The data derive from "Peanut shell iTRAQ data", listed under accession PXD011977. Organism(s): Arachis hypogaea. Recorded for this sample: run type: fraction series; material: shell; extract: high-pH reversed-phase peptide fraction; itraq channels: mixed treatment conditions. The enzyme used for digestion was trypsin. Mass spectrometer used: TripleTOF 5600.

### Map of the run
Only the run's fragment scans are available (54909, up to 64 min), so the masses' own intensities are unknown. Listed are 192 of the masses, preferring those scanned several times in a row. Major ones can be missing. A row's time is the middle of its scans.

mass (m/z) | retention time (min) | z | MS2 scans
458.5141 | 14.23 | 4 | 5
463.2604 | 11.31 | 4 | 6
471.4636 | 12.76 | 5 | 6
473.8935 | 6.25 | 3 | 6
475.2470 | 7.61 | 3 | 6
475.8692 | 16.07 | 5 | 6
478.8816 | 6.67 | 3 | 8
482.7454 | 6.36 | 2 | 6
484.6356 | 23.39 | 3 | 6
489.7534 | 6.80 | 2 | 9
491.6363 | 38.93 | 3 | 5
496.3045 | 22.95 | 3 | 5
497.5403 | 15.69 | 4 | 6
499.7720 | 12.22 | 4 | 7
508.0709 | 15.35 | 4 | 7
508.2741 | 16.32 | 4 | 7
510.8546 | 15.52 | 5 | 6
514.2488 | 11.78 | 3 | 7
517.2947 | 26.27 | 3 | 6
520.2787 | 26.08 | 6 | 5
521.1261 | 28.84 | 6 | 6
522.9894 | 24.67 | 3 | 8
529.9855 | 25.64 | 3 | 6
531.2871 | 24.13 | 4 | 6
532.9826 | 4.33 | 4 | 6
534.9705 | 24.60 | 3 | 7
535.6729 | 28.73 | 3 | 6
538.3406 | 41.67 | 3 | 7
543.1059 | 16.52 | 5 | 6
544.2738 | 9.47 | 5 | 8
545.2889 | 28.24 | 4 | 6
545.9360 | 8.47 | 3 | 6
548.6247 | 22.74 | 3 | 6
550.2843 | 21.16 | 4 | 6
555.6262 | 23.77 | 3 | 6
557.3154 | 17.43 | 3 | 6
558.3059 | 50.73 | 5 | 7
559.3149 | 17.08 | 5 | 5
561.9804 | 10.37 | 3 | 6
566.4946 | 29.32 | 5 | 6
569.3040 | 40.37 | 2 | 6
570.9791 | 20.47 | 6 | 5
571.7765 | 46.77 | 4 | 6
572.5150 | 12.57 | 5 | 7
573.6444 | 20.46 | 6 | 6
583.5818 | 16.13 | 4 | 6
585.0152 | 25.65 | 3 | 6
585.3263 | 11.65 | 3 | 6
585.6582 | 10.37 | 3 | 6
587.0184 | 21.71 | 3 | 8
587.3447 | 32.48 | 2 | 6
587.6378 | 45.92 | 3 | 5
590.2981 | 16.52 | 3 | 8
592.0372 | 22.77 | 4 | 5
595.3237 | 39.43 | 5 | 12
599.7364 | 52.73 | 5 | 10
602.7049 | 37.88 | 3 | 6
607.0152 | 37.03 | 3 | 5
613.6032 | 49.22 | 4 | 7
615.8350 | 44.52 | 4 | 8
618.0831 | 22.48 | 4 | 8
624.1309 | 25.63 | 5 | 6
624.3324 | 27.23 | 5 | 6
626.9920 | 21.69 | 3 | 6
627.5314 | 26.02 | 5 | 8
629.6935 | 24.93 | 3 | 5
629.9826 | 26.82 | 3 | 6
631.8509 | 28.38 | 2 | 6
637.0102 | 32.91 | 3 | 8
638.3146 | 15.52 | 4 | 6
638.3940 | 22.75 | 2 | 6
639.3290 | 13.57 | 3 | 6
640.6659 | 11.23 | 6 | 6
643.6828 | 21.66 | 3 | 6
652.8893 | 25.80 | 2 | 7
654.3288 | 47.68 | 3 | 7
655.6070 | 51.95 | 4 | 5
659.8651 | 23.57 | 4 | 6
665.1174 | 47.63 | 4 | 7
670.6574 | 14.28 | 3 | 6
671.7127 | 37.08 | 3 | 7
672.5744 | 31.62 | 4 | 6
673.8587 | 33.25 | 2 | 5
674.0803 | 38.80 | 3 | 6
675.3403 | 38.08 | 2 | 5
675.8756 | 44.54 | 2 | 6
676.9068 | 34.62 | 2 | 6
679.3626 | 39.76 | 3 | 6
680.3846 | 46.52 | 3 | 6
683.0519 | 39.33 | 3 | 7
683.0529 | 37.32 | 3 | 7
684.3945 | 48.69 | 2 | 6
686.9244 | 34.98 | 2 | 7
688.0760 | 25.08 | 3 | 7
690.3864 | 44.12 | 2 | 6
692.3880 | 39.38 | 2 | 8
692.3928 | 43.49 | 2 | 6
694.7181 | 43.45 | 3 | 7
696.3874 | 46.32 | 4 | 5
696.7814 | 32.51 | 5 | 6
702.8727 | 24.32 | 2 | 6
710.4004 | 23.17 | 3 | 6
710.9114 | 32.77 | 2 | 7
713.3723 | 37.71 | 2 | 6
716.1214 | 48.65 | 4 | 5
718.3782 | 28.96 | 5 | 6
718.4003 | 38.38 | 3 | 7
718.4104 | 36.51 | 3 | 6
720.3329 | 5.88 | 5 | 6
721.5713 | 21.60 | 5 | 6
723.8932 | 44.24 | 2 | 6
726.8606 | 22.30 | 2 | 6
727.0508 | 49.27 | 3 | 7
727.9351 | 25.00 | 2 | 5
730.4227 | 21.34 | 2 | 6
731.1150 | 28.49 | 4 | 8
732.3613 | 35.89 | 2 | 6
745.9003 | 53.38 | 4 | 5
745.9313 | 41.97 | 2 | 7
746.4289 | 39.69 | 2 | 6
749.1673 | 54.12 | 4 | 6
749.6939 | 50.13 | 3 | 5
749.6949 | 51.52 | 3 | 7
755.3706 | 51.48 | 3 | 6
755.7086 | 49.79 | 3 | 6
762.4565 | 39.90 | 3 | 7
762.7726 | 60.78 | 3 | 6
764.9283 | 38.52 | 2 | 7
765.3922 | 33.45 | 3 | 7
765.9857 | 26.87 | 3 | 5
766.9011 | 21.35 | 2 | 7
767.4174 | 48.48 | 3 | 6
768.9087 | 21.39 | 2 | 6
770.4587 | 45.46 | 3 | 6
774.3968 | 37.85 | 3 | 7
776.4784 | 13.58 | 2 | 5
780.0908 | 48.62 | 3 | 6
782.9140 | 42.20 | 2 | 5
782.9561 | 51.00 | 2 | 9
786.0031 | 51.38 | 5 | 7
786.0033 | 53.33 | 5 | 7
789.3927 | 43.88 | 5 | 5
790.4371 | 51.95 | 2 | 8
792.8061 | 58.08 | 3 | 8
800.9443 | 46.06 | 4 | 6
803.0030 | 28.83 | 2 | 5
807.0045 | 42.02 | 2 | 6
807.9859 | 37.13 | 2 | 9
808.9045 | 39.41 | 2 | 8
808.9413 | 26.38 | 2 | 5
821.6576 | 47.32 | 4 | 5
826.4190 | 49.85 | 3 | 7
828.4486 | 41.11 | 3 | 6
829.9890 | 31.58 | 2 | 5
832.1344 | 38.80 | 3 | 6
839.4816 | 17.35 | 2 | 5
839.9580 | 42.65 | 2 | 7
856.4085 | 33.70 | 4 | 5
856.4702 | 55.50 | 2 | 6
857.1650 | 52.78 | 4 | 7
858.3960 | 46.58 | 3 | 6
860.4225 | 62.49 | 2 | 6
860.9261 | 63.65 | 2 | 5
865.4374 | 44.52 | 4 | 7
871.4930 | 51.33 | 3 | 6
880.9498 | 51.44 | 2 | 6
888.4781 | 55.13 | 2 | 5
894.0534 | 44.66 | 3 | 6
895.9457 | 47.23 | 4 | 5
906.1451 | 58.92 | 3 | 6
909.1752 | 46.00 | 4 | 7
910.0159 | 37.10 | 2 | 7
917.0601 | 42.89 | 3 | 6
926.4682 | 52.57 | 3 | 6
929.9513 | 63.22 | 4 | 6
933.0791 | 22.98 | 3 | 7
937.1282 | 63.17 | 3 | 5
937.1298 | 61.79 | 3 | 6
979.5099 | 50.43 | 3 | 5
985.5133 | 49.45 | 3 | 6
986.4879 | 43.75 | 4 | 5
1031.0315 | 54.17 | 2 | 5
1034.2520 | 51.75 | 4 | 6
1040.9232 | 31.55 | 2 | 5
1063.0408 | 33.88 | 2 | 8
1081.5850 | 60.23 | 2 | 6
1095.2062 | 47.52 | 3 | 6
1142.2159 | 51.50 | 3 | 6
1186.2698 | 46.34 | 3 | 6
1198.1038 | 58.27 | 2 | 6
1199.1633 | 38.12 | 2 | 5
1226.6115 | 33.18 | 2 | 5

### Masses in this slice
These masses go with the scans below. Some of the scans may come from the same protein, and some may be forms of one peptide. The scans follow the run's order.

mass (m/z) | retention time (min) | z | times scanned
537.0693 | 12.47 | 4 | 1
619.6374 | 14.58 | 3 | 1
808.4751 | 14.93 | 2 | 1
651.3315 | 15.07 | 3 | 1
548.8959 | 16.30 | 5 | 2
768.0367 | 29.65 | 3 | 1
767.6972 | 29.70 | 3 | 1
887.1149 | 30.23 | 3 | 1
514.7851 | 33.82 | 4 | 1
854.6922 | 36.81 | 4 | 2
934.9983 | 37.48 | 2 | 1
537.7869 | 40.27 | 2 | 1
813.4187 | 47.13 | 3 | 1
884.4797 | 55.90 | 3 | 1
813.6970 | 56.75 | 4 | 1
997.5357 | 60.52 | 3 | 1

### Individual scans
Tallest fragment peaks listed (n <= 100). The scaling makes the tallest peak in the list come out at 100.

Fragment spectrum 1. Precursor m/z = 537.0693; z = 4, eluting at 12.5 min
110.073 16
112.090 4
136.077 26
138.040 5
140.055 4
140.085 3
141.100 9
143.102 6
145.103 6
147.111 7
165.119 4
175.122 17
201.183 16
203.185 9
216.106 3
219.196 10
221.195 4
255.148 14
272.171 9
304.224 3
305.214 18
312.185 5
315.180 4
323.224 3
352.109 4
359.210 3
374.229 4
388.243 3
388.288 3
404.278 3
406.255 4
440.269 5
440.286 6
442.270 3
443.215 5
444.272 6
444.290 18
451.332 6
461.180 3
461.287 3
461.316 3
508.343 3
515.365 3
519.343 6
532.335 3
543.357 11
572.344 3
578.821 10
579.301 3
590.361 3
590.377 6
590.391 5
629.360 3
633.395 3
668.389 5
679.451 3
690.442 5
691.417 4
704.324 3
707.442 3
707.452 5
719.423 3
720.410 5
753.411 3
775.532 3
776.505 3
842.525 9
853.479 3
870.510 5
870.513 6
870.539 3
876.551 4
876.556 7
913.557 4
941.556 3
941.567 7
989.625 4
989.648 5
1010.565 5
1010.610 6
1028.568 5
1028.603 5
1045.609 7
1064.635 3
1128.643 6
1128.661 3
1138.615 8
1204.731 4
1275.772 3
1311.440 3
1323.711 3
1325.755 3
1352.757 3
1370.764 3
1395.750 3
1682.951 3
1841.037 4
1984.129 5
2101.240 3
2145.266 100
Identified fragments: 175.122 [y1+] | 272.171 [y2+] | 876.556 [y5+] | 989.648 [y6+] | 1204.731 [y8+] | 1275.772 [y9+] | 461.316 [b1+] | 707.452 [b3+] | 870.513 [b4+] | 941.556 [b5+] | 1028.568 [b6+] | 578.821 [b7++] | 1370.764 [b9+] | 255.148 [y2-NH3+] | 543.357 [b2-NH3+] | 853.479 [b4-NH3+] | 1010.565 [b6-H2O+] | 1138.615 [b7-H2O+] | 1352.757 [b9-H2O+] | 679.451 [a3+] | 842.525 [a4+] | 913.557 [a5+] | 2145.266 [parent+] | 136.077 [immonium Y] | 305.214 [whole tag]
Potential peptides:
1. [+304.2054]-RVFYASQLTAK[+304.2054]PR [99%]

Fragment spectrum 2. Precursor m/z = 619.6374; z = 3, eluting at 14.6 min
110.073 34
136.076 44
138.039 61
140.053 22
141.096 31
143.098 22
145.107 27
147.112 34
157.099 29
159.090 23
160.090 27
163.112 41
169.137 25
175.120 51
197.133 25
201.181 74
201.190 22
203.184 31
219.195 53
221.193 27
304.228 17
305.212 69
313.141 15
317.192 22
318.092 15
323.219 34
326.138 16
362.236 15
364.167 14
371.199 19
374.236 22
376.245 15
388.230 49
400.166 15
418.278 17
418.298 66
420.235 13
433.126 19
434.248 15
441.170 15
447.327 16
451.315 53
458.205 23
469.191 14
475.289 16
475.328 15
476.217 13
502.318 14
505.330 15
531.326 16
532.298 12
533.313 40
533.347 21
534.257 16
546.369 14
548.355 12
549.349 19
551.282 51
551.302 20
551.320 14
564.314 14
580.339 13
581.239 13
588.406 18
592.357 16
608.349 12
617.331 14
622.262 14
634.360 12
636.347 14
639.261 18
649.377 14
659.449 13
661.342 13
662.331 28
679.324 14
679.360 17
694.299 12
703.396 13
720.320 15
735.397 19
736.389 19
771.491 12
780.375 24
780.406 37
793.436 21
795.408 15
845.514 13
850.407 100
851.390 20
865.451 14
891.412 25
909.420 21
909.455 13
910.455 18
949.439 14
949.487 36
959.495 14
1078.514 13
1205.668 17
Identified fragments: 175.120 [y1+] | 317.192 [y3+] | 388.230 [y4+] | 551.302 [y5+] | 679.360 [y6+] | 780.406 [y7+] | 909.455 [y8+] | 720.320 [y13++] | 418.298 [b1+] | 371.199 [y4-NH3+] | 534.257 [y5-NH3+] | 662.331 [y6-NH3+] | 136.076 [immonium Y]
Potential peptides:
1. [+304.2054]-LNSDDVETQYAAAR [99%]

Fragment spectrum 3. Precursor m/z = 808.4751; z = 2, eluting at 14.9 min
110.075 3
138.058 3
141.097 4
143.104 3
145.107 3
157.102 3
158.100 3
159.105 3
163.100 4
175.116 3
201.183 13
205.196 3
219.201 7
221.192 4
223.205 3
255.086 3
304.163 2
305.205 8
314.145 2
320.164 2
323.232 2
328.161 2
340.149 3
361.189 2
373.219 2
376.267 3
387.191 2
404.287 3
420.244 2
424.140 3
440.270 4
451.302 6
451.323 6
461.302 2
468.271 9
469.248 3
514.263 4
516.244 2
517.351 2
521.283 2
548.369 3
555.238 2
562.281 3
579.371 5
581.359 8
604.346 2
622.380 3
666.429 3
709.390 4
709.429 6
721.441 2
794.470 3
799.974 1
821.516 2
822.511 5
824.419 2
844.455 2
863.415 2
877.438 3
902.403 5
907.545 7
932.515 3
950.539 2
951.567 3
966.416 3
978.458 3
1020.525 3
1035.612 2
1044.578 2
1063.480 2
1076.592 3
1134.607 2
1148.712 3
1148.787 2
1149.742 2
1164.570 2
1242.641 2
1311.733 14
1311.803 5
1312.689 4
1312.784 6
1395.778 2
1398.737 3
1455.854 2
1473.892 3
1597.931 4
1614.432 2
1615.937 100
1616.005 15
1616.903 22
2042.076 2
Identified fragments: 451.323 [y1+] | 579.371 [y3+] | 794.470 [y5+] | 907.545 [y6+] | 1035.612 [y7+] | 1148.712 [y8+] | 468.271 [b1+] | 581.359 [b2+] | 709.429 [b3+] | 822.511 [b4+] | 1076.592 [b7-H2O+] | 799.974 [parent-NH3++]
Potential peptides:
1. [+304.2054]-YLQLQSGAK[+304.2054] [90%]

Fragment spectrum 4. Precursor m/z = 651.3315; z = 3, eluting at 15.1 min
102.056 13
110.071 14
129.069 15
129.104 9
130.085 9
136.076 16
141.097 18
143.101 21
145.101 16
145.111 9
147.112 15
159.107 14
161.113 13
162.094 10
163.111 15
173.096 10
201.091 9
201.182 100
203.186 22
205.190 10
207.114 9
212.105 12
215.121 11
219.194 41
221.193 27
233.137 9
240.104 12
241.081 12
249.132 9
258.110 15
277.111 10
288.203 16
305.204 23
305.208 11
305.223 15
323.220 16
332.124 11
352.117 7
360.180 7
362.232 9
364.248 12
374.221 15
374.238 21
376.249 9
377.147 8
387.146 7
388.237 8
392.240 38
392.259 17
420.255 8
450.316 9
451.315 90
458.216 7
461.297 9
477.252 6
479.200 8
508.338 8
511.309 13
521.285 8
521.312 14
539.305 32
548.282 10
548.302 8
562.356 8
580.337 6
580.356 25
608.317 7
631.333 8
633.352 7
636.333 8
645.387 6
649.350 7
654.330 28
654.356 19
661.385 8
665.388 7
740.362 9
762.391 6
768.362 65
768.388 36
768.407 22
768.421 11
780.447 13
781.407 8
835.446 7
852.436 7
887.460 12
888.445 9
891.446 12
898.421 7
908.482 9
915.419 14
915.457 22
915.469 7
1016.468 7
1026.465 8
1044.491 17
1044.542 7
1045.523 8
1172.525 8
Identified fragments: 451.315 [y1+] | 392.240 [b1+] | 521.285 [b2+] | 608.317 [b3+] | 768.362 [b4+] | 915.419 [b5+] | 1026.465 [b6-H2O+] | 364.248 [a1+] | 102.056 [immonium E]
Potential peptides:
1. [+304.2054]-SESC[+57.0215]FENLETK[+304.2054] [60%]
2. [+304.2054]-SESC[+57.0215]FENLTEK[+304.2054] [5%]
Two adjacent residues could be the other way round.

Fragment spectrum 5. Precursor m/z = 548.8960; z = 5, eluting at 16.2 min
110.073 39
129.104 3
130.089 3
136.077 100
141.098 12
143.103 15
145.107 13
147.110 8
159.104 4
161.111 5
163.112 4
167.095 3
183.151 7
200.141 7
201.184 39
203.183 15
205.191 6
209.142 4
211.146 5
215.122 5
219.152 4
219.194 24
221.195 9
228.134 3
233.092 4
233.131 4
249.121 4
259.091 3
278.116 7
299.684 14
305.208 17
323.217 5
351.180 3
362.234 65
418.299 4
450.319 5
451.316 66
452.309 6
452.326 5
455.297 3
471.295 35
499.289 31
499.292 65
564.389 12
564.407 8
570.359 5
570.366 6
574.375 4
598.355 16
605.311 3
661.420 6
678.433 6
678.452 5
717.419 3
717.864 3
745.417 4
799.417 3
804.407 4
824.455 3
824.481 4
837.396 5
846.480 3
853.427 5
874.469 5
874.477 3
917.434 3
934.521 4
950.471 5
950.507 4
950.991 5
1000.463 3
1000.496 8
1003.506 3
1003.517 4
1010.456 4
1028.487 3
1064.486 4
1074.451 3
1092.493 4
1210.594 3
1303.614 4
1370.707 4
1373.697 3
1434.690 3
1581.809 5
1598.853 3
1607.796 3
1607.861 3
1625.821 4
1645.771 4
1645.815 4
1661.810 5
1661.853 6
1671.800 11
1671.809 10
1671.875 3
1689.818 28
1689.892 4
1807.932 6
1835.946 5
Identified fragments: 451.316 [y1+] | 564.407 [y2+] | 678.452 [y3+] | 362.234 [b1+] | 499.292 [b2+] | 598.355 [b3+] | 299.684 [b3++] | 745.417 [b4+] | 874.469 [b5+] | 1003.517 [b6+] | 1434.690 [b9+] | 717.864 [b9++] | 1689.818 [b12+] | 950.471 [b14++] | 661.420 [y3-NH3+] | 824.481 [y4-NH3+] | 1370.707 [b9-CH4SO+] | 1625.821 [b12-CH4SO+] | 1671.809 [b12-H2O+] | 471.295 [a2+] | 570.366 [a3+] | 846.480 [a5+] | 200.141 [internal NI-CO] | 228.134 [internal NI] | 259.091 [internal EE] | 110.073 [immonium H] | 136.077 [immonium Y]
Potential peptides:
1. [+304.2054]-GHVFEEM[+15.9949]QRPGTPLYNIK[+304.2054] [99%]

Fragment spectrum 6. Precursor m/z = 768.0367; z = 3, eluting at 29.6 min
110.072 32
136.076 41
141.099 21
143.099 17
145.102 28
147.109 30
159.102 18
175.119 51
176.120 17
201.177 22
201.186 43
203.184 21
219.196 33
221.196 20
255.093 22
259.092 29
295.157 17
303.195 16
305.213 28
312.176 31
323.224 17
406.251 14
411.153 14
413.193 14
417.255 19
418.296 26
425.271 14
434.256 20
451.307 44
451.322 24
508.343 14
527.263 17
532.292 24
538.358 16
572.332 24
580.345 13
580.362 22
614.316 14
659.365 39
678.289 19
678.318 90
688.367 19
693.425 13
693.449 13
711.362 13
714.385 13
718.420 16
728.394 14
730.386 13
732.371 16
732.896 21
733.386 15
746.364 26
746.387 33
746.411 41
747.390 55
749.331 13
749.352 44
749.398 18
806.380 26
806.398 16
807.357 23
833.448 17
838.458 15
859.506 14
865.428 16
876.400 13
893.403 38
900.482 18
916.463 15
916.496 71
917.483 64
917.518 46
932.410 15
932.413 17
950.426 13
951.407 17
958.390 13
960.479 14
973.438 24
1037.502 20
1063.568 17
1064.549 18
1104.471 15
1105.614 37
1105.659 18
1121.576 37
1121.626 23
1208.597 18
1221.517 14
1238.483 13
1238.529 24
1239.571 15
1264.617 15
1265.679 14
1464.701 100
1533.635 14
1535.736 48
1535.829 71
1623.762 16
Identified fragments: 175.119 [y1+] | 312.176 [y2+] | 572.332 [y4+] | 659.365 [y5+] | 746.387 [y6+] | 916.496 [y8+] | 1063.568 [y9+] | 532.292 [y9++] | 1623.762 [y17+] | 434.256 [b1+] | 678.318 [b3+] | 749.352 [b4+] | 806.380 [b5+] | 893.403 [b6+] | 950.426 [b7+] | 1238.529 [b11+] | 295.157 [y2-NH3+] | 728.394 [y6-H2O+] | 1535.736 [y16-NH3+] | 932.413 [b7-H2O+] | 110.072 [immonium H] | 305.213 [whole tag] | 747.390 [y6+ isotope]
Potential peptides:
1. [+304.2054]-EEDAGSGSGSGFGLSSFLHR at M+1 [99%]

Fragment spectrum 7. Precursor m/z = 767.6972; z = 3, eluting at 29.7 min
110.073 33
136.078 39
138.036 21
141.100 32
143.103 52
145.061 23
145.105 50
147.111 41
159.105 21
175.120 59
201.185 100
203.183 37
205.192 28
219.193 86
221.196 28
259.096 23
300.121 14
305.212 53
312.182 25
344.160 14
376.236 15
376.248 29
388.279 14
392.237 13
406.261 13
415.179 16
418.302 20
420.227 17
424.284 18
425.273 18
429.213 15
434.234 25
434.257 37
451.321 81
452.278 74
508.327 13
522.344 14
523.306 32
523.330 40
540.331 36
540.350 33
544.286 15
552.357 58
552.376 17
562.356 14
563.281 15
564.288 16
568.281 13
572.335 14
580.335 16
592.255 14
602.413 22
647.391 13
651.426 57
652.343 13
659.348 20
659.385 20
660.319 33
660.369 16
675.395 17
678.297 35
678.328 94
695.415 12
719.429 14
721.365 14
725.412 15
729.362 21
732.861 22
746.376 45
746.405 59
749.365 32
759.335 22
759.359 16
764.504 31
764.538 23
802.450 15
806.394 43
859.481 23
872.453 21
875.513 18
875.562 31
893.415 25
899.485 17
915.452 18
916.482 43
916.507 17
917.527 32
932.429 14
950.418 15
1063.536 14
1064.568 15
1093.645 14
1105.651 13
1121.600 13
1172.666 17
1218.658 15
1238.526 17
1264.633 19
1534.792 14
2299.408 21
Identified fragments: 175.120 [y1+] | 312.182 [y2+] | 572.335 [y4+] | 746.405 [y6+] | 859.481 [y7+] | 916.507 [y8+] | 1264.633 [y12+] | 434.257 [b1+] | 678.328 [b3+] | 749.365 [b4+] | 806.394 [b5+] | 893.415 [b6+] | 950.418 [b7+] | 1238.526 [b11+] | 729.362 [y6-NH3+] | 899.485 [y8-NH3+] | 660.319 [b3-H2O+] | 932.429 [b7-H2O+] | 406.261 [a1+] | 110.073 [immonium H] | 305.212 [whole tag]
Potential peptides:
1. [+304.2054]-EEDAGSGSGSGFGLSSFLHR [99%]

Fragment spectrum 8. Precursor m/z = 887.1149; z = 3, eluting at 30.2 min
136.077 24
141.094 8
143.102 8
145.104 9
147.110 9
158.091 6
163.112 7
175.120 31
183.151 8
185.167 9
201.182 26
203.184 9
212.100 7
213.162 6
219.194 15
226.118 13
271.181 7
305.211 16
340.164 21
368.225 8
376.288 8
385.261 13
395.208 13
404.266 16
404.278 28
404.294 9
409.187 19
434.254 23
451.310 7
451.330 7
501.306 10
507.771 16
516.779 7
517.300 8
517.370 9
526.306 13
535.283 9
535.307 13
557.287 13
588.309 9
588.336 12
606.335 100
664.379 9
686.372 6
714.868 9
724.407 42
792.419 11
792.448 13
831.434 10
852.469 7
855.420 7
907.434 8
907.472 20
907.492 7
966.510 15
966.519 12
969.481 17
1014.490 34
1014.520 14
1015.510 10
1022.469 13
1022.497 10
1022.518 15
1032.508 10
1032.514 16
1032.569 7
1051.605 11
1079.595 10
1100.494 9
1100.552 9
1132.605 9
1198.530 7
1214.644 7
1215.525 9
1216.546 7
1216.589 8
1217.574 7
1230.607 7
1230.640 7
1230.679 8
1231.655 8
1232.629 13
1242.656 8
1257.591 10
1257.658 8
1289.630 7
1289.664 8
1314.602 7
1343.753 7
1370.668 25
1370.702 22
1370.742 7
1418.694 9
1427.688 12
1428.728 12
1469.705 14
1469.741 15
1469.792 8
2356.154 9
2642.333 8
Identified fragments: 175.120 [y1+] | 1231.655 [y11+] | 852.469 [b4+] | 966.519 [b5+] | 1079.595 [b6+] | 1242.656 [b7+] | 686.372 [b8++] | 1428.728 [b9+] | 714.868 [b9++] | 1100.552 [b16++] | 158.091 [y1-NH3+] | 271.181 [y2-NH3+] | 1051.605 [a6+] | 136.077 [immonium Y] | 305.211 [whole tag]
Potential peptides:
1. [+304.2054]-YRVENLYEGPLDDPYATAIR [45%]

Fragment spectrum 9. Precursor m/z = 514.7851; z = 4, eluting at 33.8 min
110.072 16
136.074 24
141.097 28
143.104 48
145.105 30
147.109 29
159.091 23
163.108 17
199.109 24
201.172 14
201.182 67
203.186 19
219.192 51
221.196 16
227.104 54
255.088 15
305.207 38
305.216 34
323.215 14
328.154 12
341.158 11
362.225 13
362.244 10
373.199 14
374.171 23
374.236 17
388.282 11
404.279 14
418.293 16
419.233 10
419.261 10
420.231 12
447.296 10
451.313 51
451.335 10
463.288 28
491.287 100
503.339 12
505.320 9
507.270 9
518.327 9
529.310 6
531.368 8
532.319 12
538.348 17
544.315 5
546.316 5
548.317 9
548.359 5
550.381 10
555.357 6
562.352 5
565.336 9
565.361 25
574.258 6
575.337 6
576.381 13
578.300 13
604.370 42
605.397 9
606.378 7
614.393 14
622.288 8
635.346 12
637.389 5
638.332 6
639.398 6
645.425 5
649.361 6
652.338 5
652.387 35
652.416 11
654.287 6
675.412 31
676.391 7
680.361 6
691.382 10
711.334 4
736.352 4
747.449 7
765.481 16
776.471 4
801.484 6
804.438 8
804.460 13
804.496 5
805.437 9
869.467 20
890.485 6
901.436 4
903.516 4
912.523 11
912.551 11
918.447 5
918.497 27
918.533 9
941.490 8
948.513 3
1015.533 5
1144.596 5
Identified fragments: 451.313 [y1+] | 565.361 [y2+] | 652.387 [y3+] | 765.481 [y4+] | 912.551 [y5+] | 491.287 [b1+] | 604.370 [b2+] | 675.412 [b3+] | 804.460 [b4+] | 918.497 [b5+] | 1015.533 [b6+] | 1144.596 [b7+] | 374.236 [y4-H2O++] | 463.288 [a1+] | 576.381 [a2+] | 374.171 [internal PEF] | 159.091 [immonium W]
Potential peptides:
1. [+304.2054]-WLAENPEFLSNK[+304.2054] [99%]

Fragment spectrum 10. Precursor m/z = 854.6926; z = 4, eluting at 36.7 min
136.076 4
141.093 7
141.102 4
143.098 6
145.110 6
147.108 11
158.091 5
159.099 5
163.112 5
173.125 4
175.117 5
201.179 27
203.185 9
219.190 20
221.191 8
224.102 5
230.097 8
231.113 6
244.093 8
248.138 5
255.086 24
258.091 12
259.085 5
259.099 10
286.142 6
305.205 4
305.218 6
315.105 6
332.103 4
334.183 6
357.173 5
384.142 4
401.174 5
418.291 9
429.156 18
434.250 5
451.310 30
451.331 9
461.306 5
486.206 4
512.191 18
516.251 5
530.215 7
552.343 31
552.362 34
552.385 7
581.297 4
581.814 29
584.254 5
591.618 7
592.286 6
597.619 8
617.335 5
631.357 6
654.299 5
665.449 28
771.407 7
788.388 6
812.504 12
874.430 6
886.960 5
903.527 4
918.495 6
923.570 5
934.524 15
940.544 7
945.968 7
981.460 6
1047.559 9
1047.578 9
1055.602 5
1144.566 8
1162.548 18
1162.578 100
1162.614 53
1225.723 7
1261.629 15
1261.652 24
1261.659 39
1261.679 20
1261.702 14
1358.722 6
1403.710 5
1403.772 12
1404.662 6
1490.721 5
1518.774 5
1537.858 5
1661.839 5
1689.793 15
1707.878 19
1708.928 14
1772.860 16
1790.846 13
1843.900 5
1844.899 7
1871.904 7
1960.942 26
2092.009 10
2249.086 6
Identified fragments: 451.310 [y1+] | 552.362 [y2+] | 665.449 [y3+] | 812.504 [y4+] | 1055.602 [y6+] | 1225.723 [y8+] | 461.306 [b1+] | 1047.578 [b6+] | 1162.614 [b7+] | 581.814 [b7++] | 1261.659 [b8+] | 1358.722 [b9+] | 1518.774 [b10+] | 788.388 [b11++] | 1689.793 [b12+] | 1790.846 [b13+] | 1960.942 [b15+] | 2092.009 [b16+] | 1708.928 [y13-H2O+] | 1772.860 [b13-H2O+] | 1871.904 [b14-H2O+] | 332.103 [internal C[+57.0215]GN] | 357.173 [internal LDQ] | 429.156 [internal PC[+57.0215]GN]
Potential peptides:
1. [+304.2054]-RQETVEDVPC[+57.0215]GNTVAMVGLDQFITK[+304.2054] [99%]

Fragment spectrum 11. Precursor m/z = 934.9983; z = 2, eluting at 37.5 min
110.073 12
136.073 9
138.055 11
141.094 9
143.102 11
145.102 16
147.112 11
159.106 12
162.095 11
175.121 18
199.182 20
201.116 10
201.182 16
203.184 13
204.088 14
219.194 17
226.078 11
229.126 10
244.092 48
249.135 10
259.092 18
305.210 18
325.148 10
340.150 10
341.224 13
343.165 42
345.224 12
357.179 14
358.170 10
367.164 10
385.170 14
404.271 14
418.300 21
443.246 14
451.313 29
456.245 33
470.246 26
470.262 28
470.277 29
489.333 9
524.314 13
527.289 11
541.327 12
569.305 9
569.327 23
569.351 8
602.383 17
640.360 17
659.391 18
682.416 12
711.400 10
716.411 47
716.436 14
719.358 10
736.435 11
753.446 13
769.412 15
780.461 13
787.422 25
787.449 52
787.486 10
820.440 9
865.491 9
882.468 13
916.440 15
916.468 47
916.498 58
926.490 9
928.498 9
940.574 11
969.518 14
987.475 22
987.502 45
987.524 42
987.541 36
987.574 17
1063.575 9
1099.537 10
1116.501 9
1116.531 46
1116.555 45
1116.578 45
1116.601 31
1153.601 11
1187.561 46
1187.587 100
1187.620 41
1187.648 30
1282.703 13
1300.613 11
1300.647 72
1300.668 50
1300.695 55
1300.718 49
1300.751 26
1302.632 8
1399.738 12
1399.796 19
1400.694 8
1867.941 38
Identified fragments: 175.121 [y1+] | 345.224 [y3+] | 659.391 [y7+] | 716.411 [y8+] | 787.449 [y9+] | 916.498 [y10+] | 987.524 [y11+] | 1116.555 [y12+] | 1187.587 [y13+] | 1300.695 [y14+] | 1399.738 [y15+] | 341.224 [b3+] | 470.262 [b4+] | 569.327 [b5+] | 682.416 [b6+] | 753.446 [b7+] | 1153.601 [b11+] | 229.126 [y2-NH3+] | 969.518 [y11-H2O+] | 1099.537 [y12-NH3+] | 736.435 [b7-NH3+] | 199.182 [a2+] | 926.490 [parent-NH3++] | 325.148 [internal NEV-H2O] | 343.165 [internal NEV] | 357.179 [internal INE] | 456.245 [internal INEV]
Potential peptides:
1. LINEVLAEAEAGGSGIVAR [99%]

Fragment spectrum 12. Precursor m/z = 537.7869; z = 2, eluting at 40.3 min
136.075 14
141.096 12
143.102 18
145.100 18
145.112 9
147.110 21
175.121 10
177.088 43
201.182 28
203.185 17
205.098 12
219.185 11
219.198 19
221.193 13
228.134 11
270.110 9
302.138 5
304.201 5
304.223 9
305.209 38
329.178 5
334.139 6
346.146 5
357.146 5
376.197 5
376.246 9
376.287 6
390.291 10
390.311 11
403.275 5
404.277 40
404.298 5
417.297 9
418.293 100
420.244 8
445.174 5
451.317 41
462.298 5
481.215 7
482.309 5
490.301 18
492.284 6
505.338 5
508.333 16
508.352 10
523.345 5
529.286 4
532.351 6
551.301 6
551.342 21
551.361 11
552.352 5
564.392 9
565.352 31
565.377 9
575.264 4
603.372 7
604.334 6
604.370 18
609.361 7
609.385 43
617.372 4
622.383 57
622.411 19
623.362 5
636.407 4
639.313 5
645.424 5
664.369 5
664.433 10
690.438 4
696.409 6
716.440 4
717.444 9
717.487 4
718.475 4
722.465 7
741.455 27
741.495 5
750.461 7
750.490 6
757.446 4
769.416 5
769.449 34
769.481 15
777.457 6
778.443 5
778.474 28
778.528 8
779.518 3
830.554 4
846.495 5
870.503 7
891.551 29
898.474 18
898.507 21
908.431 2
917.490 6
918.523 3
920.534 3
Identified fragments: 177.088 [y2+] | 418.293 [b1+] | 622.383 [b3+] | 769.449 [b4+] | 898.507 [b5+] | 604.370 [b3-H2O+] | 741.455 [a4+] | 870.503 [a5+] | 529.286 [parent-NH3++] | 334.139 [internal GFE] | 305.209 [whole tag]
Potential peptides:
1. [+304.2054]-IFGFESA [80%]
Probable co-eluting peptide: [+304.2054]-VFLNIITGK[+304.2054], 3+, precursor 538.34. Ions: 451.317 [y1+] | 609.385 [y3+] | 664.433 [b3+] | 722.465 [y4+] | 778.474 [b4+] | 891.551 [b5+]

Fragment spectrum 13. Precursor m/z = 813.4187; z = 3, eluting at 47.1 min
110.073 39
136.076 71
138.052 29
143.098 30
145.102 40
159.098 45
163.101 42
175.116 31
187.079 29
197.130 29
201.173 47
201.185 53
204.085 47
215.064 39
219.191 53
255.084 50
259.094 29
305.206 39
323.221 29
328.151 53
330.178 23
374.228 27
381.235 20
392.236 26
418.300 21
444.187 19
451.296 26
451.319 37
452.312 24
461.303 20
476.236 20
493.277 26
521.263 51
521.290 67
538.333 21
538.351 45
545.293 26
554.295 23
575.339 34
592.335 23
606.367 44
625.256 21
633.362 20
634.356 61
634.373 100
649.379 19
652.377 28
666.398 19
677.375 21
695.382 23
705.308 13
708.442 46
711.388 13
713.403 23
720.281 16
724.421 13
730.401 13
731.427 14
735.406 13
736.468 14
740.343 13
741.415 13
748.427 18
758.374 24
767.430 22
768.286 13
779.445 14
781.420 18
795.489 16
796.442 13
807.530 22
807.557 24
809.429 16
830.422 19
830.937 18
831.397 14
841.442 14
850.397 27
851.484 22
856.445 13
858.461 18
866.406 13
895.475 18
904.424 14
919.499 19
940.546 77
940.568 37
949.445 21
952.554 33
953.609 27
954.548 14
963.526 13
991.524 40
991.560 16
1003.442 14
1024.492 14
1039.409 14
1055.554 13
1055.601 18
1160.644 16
Identified fragments: nothing assigned
Potential peptides: no reliable match

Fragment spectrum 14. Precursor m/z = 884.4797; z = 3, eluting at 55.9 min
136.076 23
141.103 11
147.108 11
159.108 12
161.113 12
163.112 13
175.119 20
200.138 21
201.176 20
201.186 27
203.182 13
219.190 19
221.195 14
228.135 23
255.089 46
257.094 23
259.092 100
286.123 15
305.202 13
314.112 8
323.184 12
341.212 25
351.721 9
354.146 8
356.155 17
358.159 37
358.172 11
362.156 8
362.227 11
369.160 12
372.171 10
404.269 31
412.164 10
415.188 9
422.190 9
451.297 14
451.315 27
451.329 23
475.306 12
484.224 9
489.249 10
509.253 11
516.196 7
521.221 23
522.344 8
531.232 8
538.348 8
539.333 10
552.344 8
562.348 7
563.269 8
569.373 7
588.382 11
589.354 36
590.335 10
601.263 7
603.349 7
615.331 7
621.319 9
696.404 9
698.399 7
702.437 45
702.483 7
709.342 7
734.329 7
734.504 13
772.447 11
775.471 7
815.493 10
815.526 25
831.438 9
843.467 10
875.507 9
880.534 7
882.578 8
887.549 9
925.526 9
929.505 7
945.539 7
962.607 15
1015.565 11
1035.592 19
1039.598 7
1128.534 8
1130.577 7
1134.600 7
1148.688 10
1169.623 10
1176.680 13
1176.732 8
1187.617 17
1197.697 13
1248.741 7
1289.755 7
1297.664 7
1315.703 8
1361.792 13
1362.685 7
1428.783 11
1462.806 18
Identified fragments: 451.315 [y1+] | 522.344 [y2+] | 772.447 [y4+] | 1134.600 [y8+] | 1362.685 [y10+] | 404.269 [b1+] | 475.306 [b2+] | 589.354 [b3+] | 702.437 [b4+] | 815.526 [b5+] | 962.607 [b6+] | 1176.680 [b8+] | 1289.755 [b9+] | 1148.688 [a8+] | 136.076 [immonium Y]
Potential peptides:
1. [+304.2054]-VANIIFVDLPMGTGFSYAK[+304.2054] [99%]

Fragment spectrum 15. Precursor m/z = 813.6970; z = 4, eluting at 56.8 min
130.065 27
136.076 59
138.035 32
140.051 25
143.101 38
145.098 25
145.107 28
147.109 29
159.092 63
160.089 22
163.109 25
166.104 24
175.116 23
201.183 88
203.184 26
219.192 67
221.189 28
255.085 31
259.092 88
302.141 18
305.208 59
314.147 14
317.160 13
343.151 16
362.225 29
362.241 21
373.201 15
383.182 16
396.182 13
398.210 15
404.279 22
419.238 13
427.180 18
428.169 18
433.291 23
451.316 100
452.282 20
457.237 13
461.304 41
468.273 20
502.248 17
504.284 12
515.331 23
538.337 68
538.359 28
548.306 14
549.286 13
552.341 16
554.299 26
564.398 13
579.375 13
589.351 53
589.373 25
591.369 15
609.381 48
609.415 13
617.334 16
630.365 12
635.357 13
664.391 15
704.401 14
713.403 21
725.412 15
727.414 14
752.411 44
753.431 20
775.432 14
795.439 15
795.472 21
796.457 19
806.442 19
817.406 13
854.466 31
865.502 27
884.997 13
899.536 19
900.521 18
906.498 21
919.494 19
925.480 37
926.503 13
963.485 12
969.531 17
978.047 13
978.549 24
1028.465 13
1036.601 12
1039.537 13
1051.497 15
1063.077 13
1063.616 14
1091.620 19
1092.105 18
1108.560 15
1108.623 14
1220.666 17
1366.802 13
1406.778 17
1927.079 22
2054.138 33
Identified fragments: 451.316 [y1+] | 538.359 [y2+] | 609.381 [y3+] | 795.472 [y4+] | 796.457 [y16+++] | 362.241 [b1+] | 461.304 [b2+] | 589.351 [b3+] | 752.411 [b4+] | 865.502 [b5+] | 884.997 [b10++] | 978.047 [b12++] | 2054.138 [b13+] | 1091.620 [b15++] | 591.369 [y3-H2O+] | 906.498 [y5-NH3+] | 1063.616 [y14-H2O++] | 919.494 [b11-H2O++] | 969.531 [b12-NH3++] | 1220.666 [b17-NH3++] | 136.076 [immonium Y] | 159.092 [immonium W] | 305.208 [whole tag] | 978.549 [b12++ isotope]
Potential peptides:
1. [+304.2054]-GVQYLNEIK[+304.2054]DSVVAGFQWASK[+304.2054] [99%]

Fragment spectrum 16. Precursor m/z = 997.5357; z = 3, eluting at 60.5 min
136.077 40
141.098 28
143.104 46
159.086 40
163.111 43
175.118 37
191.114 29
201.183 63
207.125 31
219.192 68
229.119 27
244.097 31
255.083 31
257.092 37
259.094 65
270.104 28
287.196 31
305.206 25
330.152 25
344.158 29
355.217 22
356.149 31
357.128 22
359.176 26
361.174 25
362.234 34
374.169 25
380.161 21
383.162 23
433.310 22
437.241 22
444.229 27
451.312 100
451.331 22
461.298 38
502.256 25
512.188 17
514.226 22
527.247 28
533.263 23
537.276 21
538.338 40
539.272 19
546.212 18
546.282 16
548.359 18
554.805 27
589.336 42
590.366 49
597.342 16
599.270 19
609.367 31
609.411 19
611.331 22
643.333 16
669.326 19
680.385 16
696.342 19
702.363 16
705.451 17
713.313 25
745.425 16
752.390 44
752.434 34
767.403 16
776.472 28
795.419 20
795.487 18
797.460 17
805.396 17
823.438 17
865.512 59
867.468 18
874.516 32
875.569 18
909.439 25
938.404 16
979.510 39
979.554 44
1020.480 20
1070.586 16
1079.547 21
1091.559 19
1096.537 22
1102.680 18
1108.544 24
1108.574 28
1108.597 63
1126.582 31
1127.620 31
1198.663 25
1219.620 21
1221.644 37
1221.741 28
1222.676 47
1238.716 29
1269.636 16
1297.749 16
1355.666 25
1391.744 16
Identified fragments: 451.312 [y1+] | 1070.586 [y6+] | 1127.620 [y7+] | 1198.663 [y8+] | 362.234 [b1+] | 461.298 [b2+] | 752.434 [b4+] | 865.512 [b5+] | 979.554 [b6+] | 1108.597 [b7+] | 1091.559 [b7-NH3+] | 680.385 [b9-H2O++] | 433.310 [a2+] | 136.077 [immonium Y]
Potential peptides:
1. [+304.2054]-GVQYLNEIRDSIVAGFQWASK[+304.2054] at M+1 [99%]

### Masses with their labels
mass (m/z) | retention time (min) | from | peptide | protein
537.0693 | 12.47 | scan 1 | [+304.2054]-RVFYASQLTAK[+304.2054]PR | Tr-type G domain-containing protein (A0A444Y212)
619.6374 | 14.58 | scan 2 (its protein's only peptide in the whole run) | [+304.2054]-LNSDDVETQYAAAR | Proline iminopeptidase (A0A444WXU4) (rests on one peptide)
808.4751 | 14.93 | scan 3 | [+304.2054]-YLQLQSGAK[+304.2054] | Major facilitator superfamily (MFS) profile domain-containing protein (A0A445CXA7)
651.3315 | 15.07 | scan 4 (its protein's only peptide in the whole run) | [+304.2054]-SESC[+57.0215]FENLETK[+304.2054] (uncertain) | CCHC-type domain-containing protein (A0A445EFS4), if the peptide is right (rests on one peptide)
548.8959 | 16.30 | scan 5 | [+304.2054]-GHVFEEM[+15.9949]QRPGTPLYNIK[+304.2054] | Tr-type G domain-containing protein (A0A444Y212)
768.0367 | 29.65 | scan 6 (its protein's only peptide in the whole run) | [+304.2054]-EEDAGSGSGSGFGLSSFLHR at M+1 | Latex-abundant protein (B4UWB7) (rests on one peptide)
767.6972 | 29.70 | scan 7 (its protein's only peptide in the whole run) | [+304.2054]-EEDAGSGSGSGFGLSSFLHR | Latex-abundant protein (B4UWB7) (rests on one peptide)
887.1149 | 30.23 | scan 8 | [+304.2054]-YRVENLYEGPLDDPYATAIR (only a guess) | a variant or close relative of Tr-type G domain-containing protein (A0A444Y212), if the peptide is right
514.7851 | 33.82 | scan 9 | [+304.2054]-WLAENPEFLSNK[+304.2054] | Serine carboxypeptidase-like (A0A445EBI8)
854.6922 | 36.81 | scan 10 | [+304.2054]-RQETVEDVPC[+57.0215]GNTVAMVGLDQFITK[+304.2054] | Tr-type G domain-containing protein (A0A444Y212)
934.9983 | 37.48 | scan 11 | LINEVLAEAEAGGSGIVAR | Major facilitator superfamily (MFS) profile domain-containing protein (A0A445CXA7)
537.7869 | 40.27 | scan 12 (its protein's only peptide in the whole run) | [+304.2054]-IFGFESA (uncertain) | Uncharacterized protein (A0A445AN79), if the peptide is right (rests on one peptide)
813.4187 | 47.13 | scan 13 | not assigned | -
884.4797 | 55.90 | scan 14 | [+304.2054]-VANIIFVDLPMGTGFSYAK[+304.2054] | Serine carboxypeptidase-like (A0A445EBI8)
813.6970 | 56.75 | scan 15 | [+304.2054]-GVQYLNEIK[+304.2054]DSVVAGFQWASK[+304.2054] | Tr-type G domain-containing protein (A0A444Y212)
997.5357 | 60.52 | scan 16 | [+304.2054]-GVQYLNEIRDSIVAGFQWASK[+304.2054] at M+1 | a variant or close relative of Tr-type G domain-containing protein (A0A444Y212)

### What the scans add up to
- Scans 1, 5, 10, 15 and 16: 5 peptides of Tr-type G domain-containing protein (Ahy_B08g091358, A0A444Y212) or of its close relatives. Scan 8 may belong here too.
- Scans 3 and 11: 2 peptides of Major facilitator superfamily (MFS) profile domain-containing protein (Ahy_A06g030758, A0A445CXA7). These scans cover residues 149-157 and 190-208 of its 1181 residues.
- Scans 9 and 14: 2 peptides of Serine carboxypeptidase-like (Ahy_A02g007121, A0A445EBI8). These scans cover residues 127-145 and 167-178 of its 469 residues.